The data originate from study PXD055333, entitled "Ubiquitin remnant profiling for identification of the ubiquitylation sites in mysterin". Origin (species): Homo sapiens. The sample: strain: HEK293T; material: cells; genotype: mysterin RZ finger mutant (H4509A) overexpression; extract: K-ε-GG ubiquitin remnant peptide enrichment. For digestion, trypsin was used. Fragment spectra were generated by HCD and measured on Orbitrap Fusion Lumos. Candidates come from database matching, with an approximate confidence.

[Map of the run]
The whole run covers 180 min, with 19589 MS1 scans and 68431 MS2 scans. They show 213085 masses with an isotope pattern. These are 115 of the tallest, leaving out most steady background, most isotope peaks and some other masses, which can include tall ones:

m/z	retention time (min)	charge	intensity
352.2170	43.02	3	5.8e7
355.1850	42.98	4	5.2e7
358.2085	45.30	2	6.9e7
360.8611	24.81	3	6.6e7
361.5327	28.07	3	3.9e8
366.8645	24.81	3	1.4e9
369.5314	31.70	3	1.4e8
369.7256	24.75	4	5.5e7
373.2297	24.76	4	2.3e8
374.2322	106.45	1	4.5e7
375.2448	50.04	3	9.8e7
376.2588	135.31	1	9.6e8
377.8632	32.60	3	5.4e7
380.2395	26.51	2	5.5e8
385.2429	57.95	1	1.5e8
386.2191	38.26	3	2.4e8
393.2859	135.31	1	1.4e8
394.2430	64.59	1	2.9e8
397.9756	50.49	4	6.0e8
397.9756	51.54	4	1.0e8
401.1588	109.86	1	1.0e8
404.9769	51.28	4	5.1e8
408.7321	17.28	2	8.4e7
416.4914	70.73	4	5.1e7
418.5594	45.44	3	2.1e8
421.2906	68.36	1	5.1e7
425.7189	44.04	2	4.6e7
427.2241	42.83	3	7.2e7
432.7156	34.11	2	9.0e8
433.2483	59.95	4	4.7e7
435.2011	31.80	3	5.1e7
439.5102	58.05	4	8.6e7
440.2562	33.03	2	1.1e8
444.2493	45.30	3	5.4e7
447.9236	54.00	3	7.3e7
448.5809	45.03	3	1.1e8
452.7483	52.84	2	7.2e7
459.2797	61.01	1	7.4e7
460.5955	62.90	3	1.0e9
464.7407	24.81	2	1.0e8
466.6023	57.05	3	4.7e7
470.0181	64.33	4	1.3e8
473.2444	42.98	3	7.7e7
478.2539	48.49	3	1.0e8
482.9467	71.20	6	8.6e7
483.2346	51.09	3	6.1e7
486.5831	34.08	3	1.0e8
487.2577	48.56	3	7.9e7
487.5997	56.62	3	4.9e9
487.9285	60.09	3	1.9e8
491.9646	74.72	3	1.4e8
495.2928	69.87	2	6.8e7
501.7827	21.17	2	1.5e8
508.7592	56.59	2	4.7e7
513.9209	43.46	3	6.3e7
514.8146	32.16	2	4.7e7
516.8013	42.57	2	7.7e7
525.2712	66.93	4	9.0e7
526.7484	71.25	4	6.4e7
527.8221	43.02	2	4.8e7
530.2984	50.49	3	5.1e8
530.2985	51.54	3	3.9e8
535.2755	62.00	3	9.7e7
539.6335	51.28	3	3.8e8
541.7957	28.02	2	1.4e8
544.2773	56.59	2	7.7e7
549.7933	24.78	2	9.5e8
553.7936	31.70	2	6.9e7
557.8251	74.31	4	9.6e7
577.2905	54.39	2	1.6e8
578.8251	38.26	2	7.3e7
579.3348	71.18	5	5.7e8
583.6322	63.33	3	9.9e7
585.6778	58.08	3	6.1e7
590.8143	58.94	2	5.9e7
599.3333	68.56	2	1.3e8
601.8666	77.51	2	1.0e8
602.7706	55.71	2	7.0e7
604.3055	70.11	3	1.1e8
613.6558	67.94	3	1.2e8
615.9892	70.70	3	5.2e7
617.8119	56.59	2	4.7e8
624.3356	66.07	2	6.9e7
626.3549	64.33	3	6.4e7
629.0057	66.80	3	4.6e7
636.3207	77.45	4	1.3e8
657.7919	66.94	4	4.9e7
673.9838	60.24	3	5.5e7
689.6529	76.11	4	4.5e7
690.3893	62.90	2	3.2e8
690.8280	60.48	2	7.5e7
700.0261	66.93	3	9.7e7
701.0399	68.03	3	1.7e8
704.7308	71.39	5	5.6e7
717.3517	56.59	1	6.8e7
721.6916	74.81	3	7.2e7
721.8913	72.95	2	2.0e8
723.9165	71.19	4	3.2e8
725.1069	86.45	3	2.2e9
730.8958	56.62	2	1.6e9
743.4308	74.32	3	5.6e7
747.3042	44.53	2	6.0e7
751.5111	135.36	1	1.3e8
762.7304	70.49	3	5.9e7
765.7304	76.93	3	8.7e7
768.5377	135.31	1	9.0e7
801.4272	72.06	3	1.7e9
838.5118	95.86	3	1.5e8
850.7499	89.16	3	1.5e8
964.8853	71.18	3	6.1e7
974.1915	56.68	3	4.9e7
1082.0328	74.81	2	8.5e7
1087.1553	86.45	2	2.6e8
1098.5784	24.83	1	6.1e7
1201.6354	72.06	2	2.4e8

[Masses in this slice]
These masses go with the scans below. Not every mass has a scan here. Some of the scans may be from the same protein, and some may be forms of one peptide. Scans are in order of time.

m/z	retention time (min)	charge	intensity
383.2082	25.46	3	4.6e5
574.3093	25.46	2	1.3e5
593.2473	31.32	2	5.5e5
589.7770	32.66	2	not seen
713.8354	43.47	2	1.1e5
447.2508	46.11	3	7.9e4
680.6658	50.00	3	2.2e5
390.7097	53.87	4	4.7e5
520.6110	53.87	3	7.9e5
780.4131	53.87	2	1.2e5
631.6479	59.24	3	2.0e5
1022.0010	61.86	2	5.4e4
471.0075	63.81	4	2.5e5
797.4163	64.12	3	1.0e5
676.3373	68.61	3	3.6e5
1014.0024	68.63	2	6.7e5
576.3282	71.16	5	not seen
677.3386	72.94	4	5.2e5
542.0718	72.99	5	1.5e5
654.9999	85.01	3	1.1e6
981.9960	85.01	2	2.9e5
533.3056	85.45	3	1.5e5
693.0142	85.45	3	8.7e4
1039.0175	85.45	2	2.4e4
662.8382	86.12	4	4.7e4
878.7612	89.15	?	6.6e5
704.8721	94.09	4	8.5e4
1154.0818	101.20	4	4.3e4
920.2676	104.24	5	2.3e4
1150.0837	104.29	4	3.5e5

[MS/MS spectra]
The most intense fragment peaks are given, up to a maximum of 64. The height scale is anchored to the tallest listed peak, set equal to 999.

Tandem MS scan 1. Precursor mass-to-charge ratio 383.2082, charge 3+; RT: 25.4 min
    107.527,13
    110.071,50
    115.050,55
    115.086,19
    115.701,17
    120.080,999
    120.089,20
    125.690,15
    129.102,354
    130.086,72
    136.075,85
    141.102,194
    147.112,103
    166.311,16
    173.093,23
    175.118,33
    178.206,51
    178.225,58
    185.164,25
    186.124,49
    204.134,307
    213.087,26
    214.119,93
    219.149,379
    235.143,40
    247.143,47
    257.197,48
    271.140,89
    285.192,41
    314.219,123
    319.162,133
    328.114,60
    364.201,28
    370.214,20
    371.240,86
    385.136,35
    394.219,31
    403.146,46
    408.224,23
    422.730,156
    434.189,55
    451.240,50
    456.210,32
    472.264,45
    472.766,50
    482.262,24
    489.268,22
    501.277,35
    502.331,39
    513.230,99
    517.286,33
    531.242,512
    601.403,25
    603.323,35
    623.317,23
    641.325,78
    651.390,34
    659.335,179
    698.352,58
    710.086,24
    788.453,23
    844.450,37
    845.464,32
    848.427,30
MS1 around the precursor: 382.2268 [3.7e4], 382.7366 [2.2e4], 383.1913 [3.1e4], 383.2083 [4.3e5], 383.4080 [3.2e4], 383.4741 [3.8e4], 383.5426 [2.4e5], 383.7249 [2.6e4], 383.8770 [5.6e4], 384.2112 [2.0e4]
Peak annotations:
* 147.112 = y1 +K
* 204.134 = y2 +G
* 319.162 = y3 +D
* 434.189 = y4 +D
* 531.242 = y5 +P
* 659.335 = y6 +K
* 451.240 = y7^2 +K(gg)
* 247.143 = b2 +FV
* 129.102 = y1-18
* 130.086 = y1-17
* 186.124 = y2-18
* 513.230 = y5-18
* 641.325 = y6-18
* 219.149 = a2
* 213.087 = internal-PD
* 328.114 = internal-PDD
* 371.240 = internal-K(gg)K
* 385.136 = internal-PDDG
* 456.210 = internal-KPDD
* 120.080 = imm. F
Matches:
1. FVK(gg)KPDDGK, 99%

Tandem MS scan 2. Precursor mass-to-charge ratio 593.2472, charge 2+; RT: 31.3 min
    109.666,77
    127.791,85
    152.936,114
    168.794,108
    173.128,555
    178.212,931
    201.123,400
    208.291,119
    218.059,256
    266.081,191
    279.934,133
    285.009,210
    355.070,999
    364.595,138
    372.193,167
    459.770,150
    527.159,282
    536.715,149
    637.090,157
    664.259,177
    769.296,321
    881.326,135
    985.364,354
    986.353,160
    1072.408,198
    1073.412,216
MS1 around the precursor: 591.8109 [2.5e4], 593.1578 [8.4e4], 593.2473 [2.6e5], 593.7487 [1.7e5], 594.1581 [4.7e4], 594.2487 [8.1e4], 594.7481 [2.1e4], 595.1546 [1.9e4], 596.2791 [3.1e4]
Peak annotations:
* 266.081 = y2 +C(cam)S
* 527.159 = y5 +GM(ox)G
* 769.296 = y6 +K(gg)
* 985.364 = y8 +SE
* 1072.408 = y9 +S
* 536.715 = y9^2
* 201.123 = b2 +LS
* 881.326 = y7-17
* 173.128 = a2
* 1073.412 = y9 M+1
Matches:
1. LSSEK(gg)GM(ox)GC(cam)S, 99%

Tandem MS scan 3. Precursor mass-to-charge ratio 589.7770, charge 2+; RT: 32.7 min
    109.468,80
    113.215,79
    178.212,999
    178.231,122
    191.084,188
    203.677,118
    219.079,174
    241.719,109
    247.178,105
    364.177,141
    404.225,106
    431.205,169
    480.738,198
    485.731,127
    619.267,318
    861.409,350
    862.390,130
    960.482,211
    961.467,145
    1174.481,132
Peak annotations:
* 619.267 = y5
* 861.409 = y6 +K(gg)
* 431.205 = y6^2
* 480.738 = y7^2 +V
* 219.079 = b2 +SM
* 191.084 = a2
Matches:
1. SMVK(gg)EDEAR, 90%

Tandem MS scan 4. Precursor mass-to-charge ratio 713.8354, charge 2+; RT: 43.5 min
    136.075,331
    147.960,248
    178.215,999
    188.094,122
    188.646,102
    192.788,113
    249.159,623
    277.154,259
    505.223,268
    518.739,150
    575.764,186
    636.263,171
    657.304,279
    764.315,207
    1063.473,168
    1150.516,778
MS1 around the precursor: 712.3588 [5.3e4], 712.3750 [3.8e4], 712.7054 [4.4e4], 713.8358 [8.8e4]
Peak annotations: -
Matches: unassigned

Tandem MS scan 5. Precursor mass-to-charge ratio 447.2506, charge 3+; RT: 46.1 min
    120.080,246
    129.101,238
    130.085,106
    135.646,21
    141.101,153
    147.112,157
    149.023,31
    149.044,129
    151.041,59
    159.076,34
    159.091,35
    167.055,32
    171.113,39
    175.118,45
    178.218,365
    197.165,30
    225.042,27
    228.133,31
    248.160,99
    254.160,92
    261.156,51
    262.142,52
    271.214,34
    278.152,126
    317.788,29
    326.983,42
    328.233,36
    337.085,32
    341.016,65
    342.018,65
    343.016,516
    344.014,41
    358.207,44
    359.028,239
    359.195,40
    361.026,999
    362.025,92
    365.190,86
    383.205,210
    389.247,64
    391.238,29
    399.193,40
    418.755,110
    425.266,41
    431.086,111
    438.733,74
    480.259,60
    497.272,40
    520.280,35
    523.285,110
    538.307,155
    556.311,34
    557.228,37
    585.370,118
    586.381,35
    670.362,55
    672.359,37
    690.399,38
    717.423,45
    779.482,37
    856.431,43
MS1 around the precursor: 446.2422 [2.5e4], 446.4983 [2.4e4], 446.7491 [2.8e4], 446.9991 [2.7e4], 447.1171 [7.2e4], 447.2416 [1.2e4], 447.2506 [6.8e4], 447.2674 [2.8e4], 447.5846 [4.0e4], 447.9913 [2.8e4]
Peak annotations:
* 147.112 = y1 +K
* 248.160 = y2 +T
* 523.285 = y4 +FQ
* 262.142 = y4^2
* 670.362 = y5 +F
* 856.431 = y7 +GE
* 129.101 = y1-18
* 130.085 = y1-17
* 358.207 = y3-18
* 359.195 = y3-17
* 120.080 = imm. F
Matches:
1. K(gg)KLGEFFQTK, 80%
2. KK(gg)LGEFFQTK, 15%

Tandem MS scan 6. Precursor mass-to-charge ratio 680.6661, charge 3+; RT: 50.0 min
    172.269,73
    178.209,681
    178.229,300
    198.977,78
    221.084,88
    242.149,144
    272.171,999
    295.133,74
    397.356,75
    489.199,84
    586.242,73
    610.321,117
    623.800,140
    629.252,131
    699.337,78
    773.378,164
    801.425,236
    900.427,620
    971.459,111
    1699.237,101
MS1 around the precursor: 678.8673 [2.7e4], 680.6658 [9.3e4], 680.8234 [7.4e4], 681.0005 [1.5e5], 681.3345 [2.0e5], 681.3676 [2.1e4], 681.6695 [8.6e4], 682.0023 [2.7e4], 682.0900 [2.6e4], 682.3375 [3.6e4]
Peak annotations:
* 272.171 = y2 +PR
* 900.427 = y8
* 971.459 = y9 +A
* 242.149 = b2 +LQ
* 699.337 = b6
Matches:
1. LQAEEQQK(gg)APGEVMDPR, 90%

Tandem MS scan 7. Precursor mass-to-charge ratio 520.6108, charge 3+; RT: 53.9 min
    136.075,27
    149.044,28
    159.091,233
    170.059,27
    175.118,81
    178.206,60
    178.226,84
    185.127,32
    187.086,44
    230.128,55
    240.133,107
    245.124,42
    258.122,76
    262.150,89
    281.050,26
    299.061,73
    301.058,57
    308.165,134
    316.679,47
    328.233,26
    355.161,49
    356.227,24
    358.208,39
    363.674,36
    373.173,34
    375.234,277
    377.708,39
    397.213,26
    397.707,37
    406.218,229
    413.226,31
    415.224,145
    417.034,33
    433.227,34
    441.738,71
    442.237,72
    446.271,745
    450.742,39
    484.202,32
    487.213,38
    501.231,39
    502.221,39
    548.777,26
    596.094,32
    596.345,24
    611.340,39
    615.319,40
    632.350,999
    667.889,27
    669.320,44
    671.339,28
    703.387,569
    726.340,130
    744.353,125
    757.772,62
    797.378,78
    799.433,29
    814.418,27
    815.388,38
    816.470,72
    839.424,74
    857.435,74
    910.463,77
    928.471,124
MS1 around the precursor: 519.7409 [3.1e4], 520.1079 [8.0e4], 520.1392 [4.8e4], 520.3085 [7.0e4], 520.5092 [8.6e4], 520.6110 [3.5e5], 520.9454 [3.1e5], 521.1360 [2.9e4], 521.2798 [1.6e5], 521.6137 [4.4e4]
Peak annotations:
* 175.118 = y1 +R
* 262.150 = y2 +S
* 375.234 = y3 +L
* 446.271 = y4 +A
* 632.350 = y5 +W
* 316.679 = y5^2
* 703.387 = y6 +A
* 816.470 = y7 +I
* 373.173 = b3 +EKD
* 187.086 = b3^2
* 744.353 = b5 +EK(gg)
* 857.435 = b6 +I
* 928.471 = b7 +A
* 245.124 = y2-17
* 358.208 = y3-17
* 615.319 = y5-17
* 308.165 = y5-17^2
* 240.133 = b2-18
* 355.161 = b3-18
* 484.202 = b4-18
* 726.340 = b5-18
* 363.674 = b5-18^2
* 839.424 = b6-18
* 910.463 = b7-18
* 548.777 = b8-18^2
* 185.127 = internal-IA
* 230.128 = internal-AW-28
* 258.122 = internal-AW
* 328.233 = internal-K(gg)I-28
* 356.227 = internal-K(gg)I
* 487.213 = internal-DEK(gg)
* 159.091 = imm. W
Matches:
1. EKDEK(gg)IAWALSR, 99%

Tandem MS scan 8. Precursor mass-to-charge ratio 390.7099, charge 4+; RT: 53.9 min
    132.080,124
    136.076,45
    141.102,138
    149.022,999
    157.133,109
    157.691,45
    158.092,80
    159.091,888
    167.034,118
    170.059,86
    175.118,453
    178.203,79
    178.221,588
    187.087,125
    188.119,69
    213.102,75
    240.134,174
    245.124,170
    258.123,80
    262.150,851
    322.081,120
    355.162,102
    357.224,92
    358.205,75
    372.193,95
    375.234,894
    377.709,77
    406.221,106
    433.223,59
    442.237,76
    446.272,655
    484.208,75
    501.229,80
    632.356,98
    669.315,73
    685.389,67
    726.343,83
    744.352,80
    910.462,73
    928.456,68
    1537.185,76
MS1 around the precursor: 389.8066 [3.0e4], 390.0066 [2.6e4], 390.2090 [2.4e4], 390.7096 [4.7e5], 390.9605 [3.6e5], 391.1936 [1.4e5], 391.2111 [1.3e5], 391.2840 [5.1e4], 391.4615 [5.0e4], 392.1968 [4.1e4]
Same neutral mass as scan 7, in a different charge state and at about the same time. The peaks in common include scan 7's b3^2, b5, b7, y1, y2, y3, y4 and y5.
Peak annotations:
* 175.118 = y1 +R
* 262.150 = y2 +S
* 375.234 = y3 +L
* 188.119 = y3^2
* 446.272 = y4 +A
* 632.356 = y5 +W
* 187.087 = b3^2 +EKD
* 744.352 = b5 +EK(gg)
* 928.456 = b7 +IA
* 372.193 = b8^3 +W
* 158.092 = y1-17
* 245.124 = y2-17
* 357.224 = y3-18
* 358.205 = y3-17
* 685.389 = y6-18
* 240.134 = b2-18
* 355.162 = b3-18
* 484.208 = b4-18
* 726.343 = b5-18
* 910.462 = b7-18
* 258.123 = internal-AW
* 159.091 = imm. W
Matches:
1. EKDEK(gg)IAWALSR, 98%

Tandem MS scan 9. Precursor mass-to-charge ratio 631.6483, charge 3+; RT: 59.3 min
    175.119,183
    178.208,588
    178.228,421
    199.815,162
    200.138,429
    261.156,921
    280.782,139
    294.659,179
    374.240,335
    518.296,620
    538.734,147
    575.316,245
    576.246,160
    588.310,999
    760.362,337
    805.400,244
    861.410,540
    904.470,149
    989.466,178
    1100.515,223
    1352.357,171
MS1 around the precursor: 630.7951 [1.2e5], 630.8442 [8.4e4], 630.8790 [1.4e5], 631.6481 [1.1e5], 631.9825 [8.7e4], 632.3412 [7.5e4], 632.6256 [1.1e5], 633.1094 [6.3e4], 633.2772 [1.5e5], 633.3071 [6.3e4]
Peak annotations:
* 175.119 = y1 +R
* 588.310 = y6
* 294.659 = y6^2
* 760.362 = y8 +GD
* 861.410 = y9 +T
* 989.466 = y10 +Q
* 805.400 = b6
* 904.470 = b7 +V
* 200.138 = a2
Matches:
1. NIK(gg)GFMVQTGDPTGTGR, 90%

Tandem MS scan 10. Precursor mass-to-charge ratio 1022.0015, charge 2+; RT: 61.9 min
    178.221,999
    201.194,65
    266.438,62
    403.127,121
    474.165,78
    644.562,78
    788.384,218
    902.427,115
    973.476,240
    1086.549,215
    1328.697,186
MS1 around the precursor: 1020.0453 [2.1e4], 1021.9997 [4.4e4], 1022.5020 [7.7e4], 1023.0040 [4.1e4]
Peak annotations:
* 788.384 = y8
* 902.427 = y9 +N
* 973.476 = y10 +A
* 1086.549 = y11 +I
* 1328.697 = y12 +K(gg)
* 403.127 = b4
* 474.165 = b5 +A
Matches:
1. (pyro)-QM(ox)SGAQIK(gg)IANPVEGSSGR, 90%

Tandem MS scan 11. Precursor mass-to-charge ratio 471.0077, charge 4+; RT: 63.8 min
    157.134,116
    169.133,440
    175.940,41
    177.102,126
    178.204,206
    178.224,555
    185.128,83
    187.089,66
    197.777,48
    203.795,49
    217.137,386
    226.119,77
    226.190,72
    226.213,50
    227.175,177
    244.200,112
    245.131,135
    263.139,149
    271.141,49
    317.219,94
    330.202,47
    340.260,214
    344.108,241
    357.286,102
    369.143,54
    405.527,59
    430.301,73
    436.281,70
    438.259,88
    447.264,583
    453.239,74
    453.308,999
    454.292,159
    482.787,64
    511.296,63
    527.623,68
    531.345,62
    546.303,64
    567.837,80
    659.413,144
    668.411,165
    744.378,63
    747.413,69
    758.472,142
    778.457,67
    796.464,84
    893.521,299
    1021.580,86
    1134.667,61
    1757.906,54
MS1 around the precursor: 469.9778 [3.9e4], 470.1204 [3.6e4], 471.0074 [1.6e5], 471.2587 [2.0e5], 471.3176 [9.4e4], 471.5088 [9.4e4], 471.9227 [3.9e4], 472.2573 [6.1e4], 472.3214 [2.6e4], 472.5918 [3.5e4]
Peak annotations:
* 317.219 = y3 +GLK
* 430.301 = y4 +L
* 668.411 = y6 +TH
* 796.464 = y7 +Q
* 893.521 = y8 +P
* 447.264 = y8^2
* 482.787 = y9^2 +A
* 1021.580 = y10 +G
* 511.296 = y10^2
* 1134.667 = y11 +L
* 567.837 = y11^2
* 546.303 = y14^3 +MEK(gg)
* 245.131 = b2 +LM
* 778.457 = y7-18
* 438.259 = y8-18^2
* 217.137 = a2
* 226.119 = internal-GAP
Matches:
1. LMMEK(gg)LGAPQTHLGLK, 99%

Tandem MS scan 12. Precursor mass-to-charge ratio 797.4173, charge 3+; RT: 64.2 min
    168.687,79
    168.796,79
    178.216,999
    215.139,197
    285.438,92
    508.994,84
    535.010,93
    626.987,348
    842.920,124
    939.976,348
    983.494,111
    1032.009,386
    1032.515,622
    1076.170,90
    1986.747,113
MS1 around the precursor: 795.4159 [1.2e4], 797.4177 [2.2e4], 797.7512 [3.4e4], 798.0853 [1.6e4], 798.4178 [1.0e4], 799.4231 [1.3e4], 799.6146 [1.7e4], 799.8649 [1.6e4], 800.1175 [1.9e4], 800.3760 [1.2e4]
Peak annotations:
* 842.920 = y13^2
* 939.976 = y15^2 +PP
* 983.494 = y16^2 +S
* 1032.009 = y17^2 +P
* 215.139 = b2 +TL
* 1032.515 = y17^2 M+1
Matches:
1. TLIPSPPPRPK(gg)NPVFDDEEK, 75%
2. TLIPSPPPRPKNPVFDDEEK(gg), 10%

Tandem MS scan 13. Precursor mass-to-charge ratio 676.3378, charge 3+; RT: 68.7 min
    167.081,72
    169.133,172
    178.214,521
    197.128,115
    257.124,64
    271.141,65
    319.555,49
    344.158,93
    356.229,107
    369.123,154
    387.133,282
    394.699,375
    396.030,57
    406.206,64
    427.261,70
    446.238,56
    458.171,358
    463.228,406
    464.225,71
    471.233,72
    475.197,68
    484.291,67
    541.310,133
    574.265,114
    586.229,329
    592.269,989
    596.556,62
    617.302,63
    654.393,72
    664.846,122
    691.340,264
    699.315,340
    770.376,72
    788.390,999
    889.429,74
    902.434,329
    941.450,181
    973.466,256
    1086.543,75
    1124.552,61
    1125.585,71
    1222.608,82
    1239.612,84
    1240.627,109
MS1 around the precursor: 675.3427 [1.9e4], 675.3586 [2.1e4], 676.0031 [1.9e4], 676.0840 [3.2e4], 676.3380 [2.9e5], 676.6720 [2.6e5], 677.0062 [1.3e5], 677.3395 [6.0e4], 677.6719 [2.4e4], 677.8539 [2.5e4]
Against scan 10, this peptide measures about 16.00 Da lighter. Shared peaks include scan 10's y8, y9, y10 and y11. Moved by the same mass: that scan's b4 to 387.133, b5 to 458.171.
Peak annotations:
* 406.206 = y4
* 463.228 = y5 +G
* 592.269 = y6 +E
* 691.340 = y7 +V
* 788.390 = y8 +P
* 394.699 = y8^2
* 902.434 = y9 +N
* 973.466 = y10 +A
* 1086.543 = y11 +I
* 664.846 = y12^2 +K(gg)
* 387.133 = b4
* 458.171 = b5 +A
* 586.229 = b6 +Q
* 699.315 = b7 +I
* 941.450 = b8 +K(gg)
* 471.233 = b8^2
* 1125.585 = b10 +IA
* 1239.612 = b11 +N
* 574.265 = y6-18
* 770.376 = y8-18
* 369.123 = b4-18
* 889.429 = b17-18^2
* 169.133 = internal-PV-28
* 197.128 = internal-PV
* 257.124 = internal-GAQ
* 344.158 = internal-SGAQ
* 356.229 = internal-IK(gg)
* 484.291 = internal-QIK(gg)
* 541.310 = internal-K(gg)IAN
Matches:
1. (pyro)-QMSGAQIK(gg)IANPVEGSSGR, 99%

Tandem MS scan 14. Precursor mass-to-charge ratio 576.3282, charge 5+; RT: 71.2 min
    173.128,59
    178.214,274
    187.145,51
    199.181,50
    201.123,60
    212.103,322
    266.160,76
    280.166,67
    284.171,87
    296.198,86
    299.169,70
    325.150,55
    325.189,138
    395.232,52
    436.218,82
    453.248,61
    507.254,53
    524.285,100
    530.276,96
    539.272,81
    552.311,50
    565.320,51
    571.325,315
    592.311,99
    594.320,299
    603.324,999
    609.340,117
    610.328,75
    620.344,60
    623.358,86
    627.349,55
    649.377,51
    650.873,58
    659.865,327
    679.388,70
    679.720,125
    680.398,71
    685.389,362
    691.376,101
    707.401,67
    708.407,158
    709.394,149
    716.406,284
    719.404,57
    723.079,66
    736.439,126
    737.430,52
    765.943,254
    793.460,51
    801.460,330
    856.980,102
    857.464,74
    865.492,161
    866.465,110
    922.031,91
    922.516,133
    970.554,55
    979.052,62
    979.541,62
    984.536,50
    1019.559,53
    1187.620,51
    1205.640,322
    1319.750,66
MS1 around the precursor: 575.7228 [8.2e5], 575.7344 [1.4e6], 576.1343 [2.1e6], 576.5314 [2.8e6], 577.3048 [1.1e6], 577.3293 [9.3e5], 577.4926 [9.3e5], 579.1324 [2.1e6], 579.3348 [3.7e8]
Peak annotations: -
Matches: no reliable match

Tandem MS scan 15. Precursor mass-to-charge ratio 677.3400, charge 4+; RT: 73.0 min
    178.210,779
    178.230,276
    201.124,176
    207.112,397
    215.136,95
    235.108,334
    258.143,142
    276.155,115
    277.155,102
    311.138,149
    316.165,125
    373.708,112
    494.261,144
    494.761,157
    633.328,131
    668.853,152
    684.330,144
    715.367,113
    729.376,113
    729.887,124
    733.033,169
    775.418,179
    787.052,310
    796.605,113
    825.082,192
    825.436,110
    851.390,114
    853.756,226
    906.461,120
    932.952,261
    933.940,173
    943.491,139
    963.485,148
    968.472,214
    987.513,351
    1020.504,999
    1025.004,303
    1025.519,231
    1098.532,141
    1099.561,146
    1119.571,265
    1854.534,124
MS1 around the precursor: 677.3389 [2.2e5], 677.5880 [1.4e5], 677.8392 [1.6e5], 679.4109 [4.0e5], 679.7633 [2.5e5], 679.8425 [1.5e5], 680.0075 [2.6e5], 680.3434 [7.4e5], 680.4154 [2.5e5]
Peak annotations:
* 276.155 = y2 +EK
* 633.328 = y4 +K(gg)D
* 987.513 = y7 +PKE
* 494.261 = y7^2
* 729.376 = y11^2
* 932.952 = y14^2 +YED
* 968.472 = y15^2 +A
* 1025.004 = y16^2 +L
* 1098.532 = y17^2 +F
* 787.052 = y18^3 +Y
* 853.756 = y20^3 +SL
* 235.108 = b2 +FS
* 258.143 = y2-18
* 207.112 = a2
* 494.761 = y7^2 M+1
Matches:
1. FSLYFLAYEDKNDIPKEK(gg)DEK, 70%
2. FSLYFLAYEDKNDIPK(gg)EKDEK, 25%

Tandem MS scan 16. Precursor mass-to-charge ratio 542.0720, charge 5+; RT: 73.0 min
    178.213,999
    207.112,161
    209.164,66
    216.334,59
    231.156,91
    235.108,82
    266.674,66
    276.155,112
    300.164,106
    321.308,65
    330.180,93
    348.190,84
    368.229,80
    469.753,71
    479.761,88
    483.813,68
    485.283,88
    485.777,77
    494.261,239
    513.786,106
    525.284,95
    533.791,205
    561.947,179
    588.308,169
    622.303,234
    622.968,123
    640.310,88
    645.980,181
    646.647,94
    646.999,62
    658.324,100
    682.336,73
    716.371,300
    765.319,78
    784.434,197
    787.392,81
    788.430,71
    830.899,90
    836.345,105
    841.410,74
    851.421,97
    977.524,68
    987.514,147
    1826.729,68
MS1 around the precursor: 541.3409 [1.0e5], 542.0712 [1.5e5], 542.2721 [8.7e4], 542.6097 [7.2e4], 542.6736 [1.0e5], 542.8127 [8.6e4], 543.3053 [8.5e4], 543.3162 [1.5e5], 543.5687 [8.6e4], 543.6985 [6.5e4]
Peak annotations:
* 276.155 = y2 +EK
* 987.514 = y7
* 494.261 = y7^2
* 851.421 = y13^2
* 622.303 = y14^3 +Y
* 645.980 = y15^3 +A
* 235.108 = b2 +FS
* 348.190 = b3 +L
* 658.324 = b5 +YF
* 330.180 = b3-18
* 640.310 = b5-18
* 207.112 = a2
* 841.410 = internal-PK(gg)EKDE
Matches:
1. FSLYFLAYEDKNDIPK(gg)EKDEK, 45%
2. FSLYFLAYEDKNDIPKEK(gg)DEK, 45%

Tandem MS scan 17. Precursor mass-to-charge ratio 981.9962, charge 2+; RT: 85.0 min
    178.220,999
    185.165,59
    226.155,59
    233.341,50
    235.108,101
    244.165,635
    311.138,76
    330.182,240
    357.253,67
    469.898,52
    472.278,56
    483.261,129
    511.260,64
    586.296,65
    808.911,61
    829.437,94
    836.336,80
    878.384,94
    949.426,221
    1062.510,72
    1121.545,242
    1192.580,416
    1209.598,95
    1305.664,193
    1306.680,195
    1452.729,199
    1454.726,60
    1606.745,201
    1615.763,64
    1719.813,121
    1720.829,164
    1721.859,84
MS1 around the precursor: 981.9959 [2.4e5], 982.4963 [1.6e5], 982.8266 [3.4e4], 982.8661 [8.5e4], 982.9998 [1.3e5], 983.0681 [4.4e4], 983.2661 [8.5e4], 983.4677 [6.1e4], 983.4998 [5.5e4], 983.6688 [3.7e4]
Peak annotations:
* 244.165 = y2 +PK
* 357.253 = y3 +I
* 472.278 = y4 +D
* 829.437 = y7 +DKN
* 1121.545 = y9 +YE
* 1192.580 = y10 +A
* 1305.664 = y11 +L
* 1452.729 = y12 +F
* 235.108 = b2 +FS
* 511.260 = b4 +LY
* 1606.745 = b13
* 1719.813 = b14 +I
* 226.155 = y2-18
* 330.182 = b3-18
* 483.261 = a4
* 311.138 = internal-YF
* 1720.829 = b14 M+1
Matches:
1. FSLYFLAYEDKNDIPK, 99%

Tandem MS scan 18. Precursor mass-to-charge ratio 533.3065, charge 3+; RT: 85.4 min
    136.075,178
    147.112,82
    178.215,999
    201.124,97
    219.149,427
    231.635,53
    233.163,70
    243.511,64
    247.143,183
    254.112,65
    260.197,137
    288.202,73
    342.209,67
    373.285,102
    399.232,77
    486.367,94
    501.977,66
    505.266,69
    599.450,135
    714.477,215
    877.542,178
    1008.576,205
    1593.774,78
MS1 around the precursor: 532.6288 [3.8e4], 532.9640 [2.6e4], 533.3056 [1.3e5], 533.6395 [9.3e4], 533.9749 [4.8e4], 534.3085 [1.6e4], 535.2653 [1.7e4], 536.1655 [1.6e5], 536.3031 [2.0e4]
Peak annotations:
* 147.112 = y1 +K
* 260.197 = y2 +L
* 373.285 = y3 +L
* 486.367 = y4 +L
* 599.450 = y5 +L
* 714.477 = y6 +D
* 877.542 = y7 +Y
* 1008.576 = y8 +M
* 247.143 = b2 +FV
* 219.149 = a2
* 201.124 = internal-VT
* 505.266 = internal-YDLL
* 136.075 = imm. Y
Matches:
1. FVTK(gg)MYDLLLLK, 99%

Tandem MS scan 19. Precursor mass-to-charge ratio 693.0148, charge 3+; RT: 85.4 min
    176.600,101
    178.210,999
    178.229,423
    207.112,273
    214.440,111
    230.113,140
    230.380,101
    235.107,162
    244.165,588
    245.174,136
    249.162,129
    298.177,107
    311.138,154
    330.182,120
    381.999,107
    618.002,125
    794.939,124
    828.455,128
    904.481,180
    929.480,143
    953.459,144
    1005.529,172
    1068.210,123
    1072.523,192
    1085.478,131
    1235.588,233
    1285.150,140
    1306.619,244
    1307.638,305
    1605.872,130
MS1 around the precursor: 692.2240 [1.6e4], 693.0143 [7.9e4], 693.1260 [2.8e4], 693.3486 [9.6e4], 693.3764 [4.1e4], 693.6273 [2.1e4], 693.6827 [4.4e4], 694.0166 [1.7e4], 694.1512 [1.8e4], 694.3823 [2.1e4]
Relative to scan 17, the neutral mass is about 114.04 Da heavier. Recurring here: scan 17's b2 and y2. Moved by the same mass: that scan's y9 to 1235.588, y10 to 1306.619.
Peak annotations:
* 244.165 = y2 +PK
* 828.455 = y6
* 1072.523 = y8 +ED
* 1235.588 = y9 +Y
* 1306.619 = y10 +A
* 235.107 = b2 +FS
* 330.182 = b3-18
* 207.112 = a2
Matches:
1. FSLYFLAYEDK(gg)NDIPK, 90%

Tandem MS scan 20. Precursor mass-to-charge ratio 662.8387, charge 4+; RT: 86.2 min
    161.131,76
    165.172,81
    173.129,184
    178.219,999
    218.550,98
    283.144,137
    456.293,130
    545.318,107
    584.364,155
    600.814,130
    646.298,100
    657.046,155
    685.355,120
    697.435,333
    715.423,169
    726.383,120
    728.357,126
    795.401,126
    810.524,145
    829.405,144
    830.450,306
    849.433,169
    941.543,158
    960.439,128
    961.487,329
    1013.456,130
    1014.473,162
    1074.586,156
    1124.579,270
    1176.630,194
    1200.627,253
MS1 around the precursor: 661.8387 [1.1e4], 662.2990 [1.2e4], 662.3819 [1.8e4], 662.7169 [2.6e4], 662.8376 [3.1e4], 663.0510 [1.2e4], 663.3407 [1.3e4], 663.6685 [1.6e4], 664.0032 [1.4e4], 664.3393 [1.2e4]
Peak annotations:
* 1200.627 = y10
* 600.814 = y10^2
* 1124.579 = y18^2
* 728.357 = b6
* 829.405 = b7 +T
* 960.439 = b8 +M
Matches:
1. REDIVDTMVFK(gg)PSDVMLVHFR, 90%

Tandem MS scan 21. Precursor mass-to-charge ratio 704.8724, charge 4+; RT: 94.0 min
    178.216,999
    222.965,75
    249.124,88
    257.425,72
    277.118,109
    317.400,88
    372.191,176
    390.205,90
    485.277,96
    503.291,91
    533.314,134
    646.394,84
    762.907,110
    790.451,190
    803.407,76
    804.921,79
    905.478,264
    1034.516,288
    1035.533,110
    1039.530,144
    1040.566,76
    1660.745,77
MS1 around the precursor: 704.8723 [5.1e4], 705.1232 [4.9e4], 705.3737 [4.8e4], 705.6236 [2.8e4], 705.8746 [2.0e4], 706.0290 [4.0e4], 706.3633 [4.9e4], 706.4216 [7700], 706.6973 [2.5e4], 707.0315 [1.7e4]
Peak annotations:
* 533.314 = y5
* 646.394 = y6 +L
* 790.451 = y8 +SG
* 905.478 = y9 +D
* 1034.516 = y10 +E
* 277.118 = b2 +EF
* 390.205 = b3 +L
* 503.291 = b4 +L
* 372.191 = b3-18
* 485.277 = b4-18
* 762.907 = b13-17^2
* 249.124 = a2
Matches:
1. EFLLIFHK(gg)AAAGELQEDSGLMALAK, 90%

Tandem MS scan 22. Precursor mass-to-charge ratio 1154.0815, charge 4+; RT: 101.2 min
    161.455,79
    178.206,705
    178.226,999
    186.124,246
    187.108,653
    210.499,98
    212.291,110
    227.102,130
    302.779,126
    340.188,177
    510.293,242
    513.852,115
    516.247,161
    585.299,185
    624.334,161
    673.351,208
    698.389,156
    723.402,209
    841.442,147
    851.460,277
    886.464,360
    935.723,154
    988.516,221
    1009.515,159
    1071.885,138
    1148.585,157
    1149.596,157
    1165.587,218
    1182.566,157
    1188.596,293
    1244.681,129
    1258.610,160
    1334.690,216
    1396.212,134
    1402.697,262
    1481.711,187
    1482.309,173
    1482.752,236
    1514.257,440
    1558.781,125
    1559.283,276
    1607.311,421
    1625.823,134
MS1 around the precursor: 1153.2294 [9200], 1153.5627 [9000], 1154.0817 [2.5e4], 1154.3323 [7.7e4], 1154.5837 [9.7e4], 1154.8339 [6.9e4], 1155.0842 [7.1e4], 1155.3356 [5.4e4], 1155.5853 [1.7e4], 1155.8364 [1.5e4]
Peak annotations:
* 187.108 = y2 +PA
* 851.460 = y8
* 1334.690 = y12
* 1481.711 = y13 +M(ox)
* 624.334 = b6
* 723.402 = b7 +V
* 886.464 = b8 +Y
* 186.124 = a2
* 1149.596 = precursor-18^4
* 340.188 = internal-PEI
* 510.293 = internal-PEIAV
* 585.299 = internal-PPQYV
* 673.351 = internal-PEIAVY
* 698.389 = internal-PPQYVL
Matches:
1. NVPEIAVYPAFEAPPQYVLPTYEMAVK(gg)M(ox)PEKEPPPPYLPA, 45%
2. NVPEIAVYPAFEAPPQYVLPTYEM(ox)AVK(gg)MPEKEPPPPYLPA, 10%
3. something unlisted, 45%

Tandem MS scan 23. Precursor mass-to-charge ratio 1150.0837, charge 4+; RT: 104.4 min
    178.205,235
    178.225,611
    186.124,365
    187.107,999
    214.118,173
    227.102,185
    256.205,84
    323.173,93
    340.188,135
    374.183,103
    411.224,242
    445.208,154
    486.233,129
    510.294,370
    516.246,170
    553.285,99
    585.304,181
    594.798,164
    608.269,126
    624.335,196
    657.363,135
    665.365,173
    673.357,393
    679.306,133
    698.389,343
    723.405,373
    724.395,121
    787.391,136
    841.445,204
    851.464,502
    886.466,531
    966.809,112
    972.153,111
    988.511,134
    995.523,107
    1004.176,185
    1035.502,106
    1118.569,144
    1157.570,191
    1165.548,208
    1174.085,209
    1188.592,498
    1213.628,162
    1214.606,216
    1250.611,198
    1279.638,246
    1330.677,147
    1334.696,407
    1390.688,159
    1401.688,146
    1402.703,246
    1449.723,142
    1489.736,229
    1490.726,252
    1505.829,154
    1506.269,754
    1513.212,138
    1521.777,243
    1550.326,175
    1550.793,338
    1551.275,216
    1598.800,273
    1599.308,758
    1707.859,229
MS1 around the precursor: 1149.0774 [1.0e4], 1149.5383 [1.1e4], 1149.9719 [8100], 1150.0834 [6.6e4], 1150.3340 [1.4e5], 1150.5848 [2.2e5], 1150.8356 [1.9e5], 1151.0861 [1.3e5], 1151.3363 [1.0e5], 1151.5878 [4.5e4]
Peak annotations:
* 187.107 = y2 +PA
* 657.363 = y6
* 851.464 = y8 +PP
* 1334.696 = y12
* 1707.859 = y14 +K(gg)M
* 1598.800 = y27^2
* 214.118 = b2 +NV
* 624.335 = b6
* 723.405 = b7 +V
* 886.466 = b8 +Y
* 1330.677 = b12
* 1401.688 = b13 +A
* 186.124 = a2
* 323.173 = internal-PPQ
* 340.188 = internal-PEI
* 411.224 = internal-PEIA
* 445.208 = internal-PAFE
* 486.233 = internal-PPQY
* 510.294 = internal-PEIAV
* 516.246 = internal-PAFEA
* 585.304 = internal-PPQYV
* 665.365 = internal-PPPPYL
* 673.357 = internal-PEIAVY
* 698.389 = internal-PPQYVL
* 1402.703 = b13 M+1
* 1599.308 = y27^2 M+1
Matches:
1. NVPEIAVYPAFEAPPQYVLPTYEMAVK(gg)MPEKEPPPPYLPA, 85%
2. NVPEIAVYPAFEAPPQYVLPTYEMAVKMPEK(gg)EPPPPYLPA, 5%

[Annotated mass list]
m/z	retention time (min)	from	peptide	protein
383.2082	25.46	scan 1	FVK(gg)KPDDGK	GLO1
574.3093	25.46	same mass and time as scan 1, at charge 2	FVK(gg)KPDDGK	GLO1
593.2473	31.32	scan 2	LSSEK(gg)GM(ox)GC(cam)S	PCBP1
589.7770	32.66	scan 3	SMVK(gg)EDEAR	GGA3
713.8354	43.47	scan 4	unknown	-
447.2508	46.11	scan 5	K(gg)KLGEFFQTK (site uncertain)	EFTUD2
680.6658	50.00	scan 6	LQAEEQQK(gg)APGEVMDPR	VANGL1
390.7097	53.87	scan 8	EKDEK(gg)IAWALSR	GLO1
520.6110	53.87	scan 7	EKDEK(gg)IAWALSR	GLO1
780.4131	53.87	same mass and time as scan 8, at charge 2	EKDEK(gg)IAWALSR	GLO1
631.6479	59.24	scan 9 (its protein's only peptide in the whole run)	NIK(gg)GFMVQTGDPTGTGR	PPIL3 (rests on one peptide)
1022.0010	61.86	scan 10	(pyro)-QM(ox)SGAQIK(gg)IANPVEGSSGR	PCBP1
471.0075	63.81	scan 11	LMMEK(gg)LGAPQTHLGLK	EFHD1 (or a close relative)
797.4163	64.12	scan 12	TLIPSPPPRPK(gg)NPVFDDEEK (site uncertain)	GGA3
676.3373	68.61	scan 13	(pyro)-QMSGAQIK(gg)IANPVEGSSGR	PCBP1
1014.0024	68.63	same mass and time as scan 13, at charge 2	(pyro)-QMSGAQIK(gg)IANPVEGSSGR	PCBP1
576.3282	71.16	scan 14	unknown	-
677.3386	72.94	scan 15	FSLYFLAYEDKNDIPKEK(gg)DEK (site uncertain)	GLO1
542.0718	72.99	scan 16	FSLYFLAYEDKNDIPK(gg)EKDEK (site uncertain)	GLO1
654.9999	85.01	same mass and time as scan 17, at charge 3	FSLYFLAYEDKNDIPK	GLO1
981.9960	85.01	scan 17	FSLYFLAYEDKNDIPK	GLO1
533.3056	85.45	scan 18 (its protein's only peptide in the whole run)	FVTK(gg)MYDLLLLK	TRPV4 (rests on one peptide)
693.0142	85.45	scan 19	FSLYFLAYEDK(gg)NDIPK	GLO1
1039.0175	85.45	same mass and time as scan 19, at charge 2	FSLYFLAYEDK(gg)NDIPK	GLO1
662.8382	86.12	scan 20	REDIVDTMVFK(gg)PSDVMLVHFR	ATXN2L
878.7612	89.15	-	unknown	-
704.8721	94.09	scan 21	EFLLIFHK(gg)AAAGELQEDSGLMALAK	EFHD1
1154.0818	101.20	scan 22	NVPEIAVYPAFEAPPQYVLPTYEMAVK(gg)M(ox)PEKEPPPPYLPA (only a guess)	LAPTM4A, if the peptide is right
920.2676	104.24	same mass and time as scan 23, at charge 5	NVPEIAVYPAFEAPPQYVLPTYEMAVK(gg)MPEKEPPPPYLPA (site uncertain)	LAPTM4A
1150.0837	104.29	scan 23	NVPEIAVYPAFEAPPQYVLPTYEMAVK(gg)MPEKEPPPPYLPA (site uncertain)	LAPTM4A

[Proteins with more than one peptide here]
- Scans 1, 7, 8, 15, 16, 17 and 19: 4 peptides of Lactoylglutathione lyase (GLO1, Q04760). These scans cover residues 68-95 and 149-157 of its 184 residues.
- Scans 2, 10 and 13: 2 peptides of Poly(rC)-binding protein 1 (PCBP1, Q15365). These scans cover residues 307-325 and 347-356 of its 356 residues.
- Scans 3 and 12: 2 peptides of ADP-ribosylation factor-binding protein GGA3 (GGA3, Q9NZ52). These scans cover residues 155-174 and 199-207 of its 723 residues.
- Scans 11 and 21: 2 peptides of EF-hand domain-containing protein D1 (EFHD1, Q9BUP0). These scans cover residues 117-132 and 150-174 of its 239 residues. 1 of the peptides could also come from a close relative.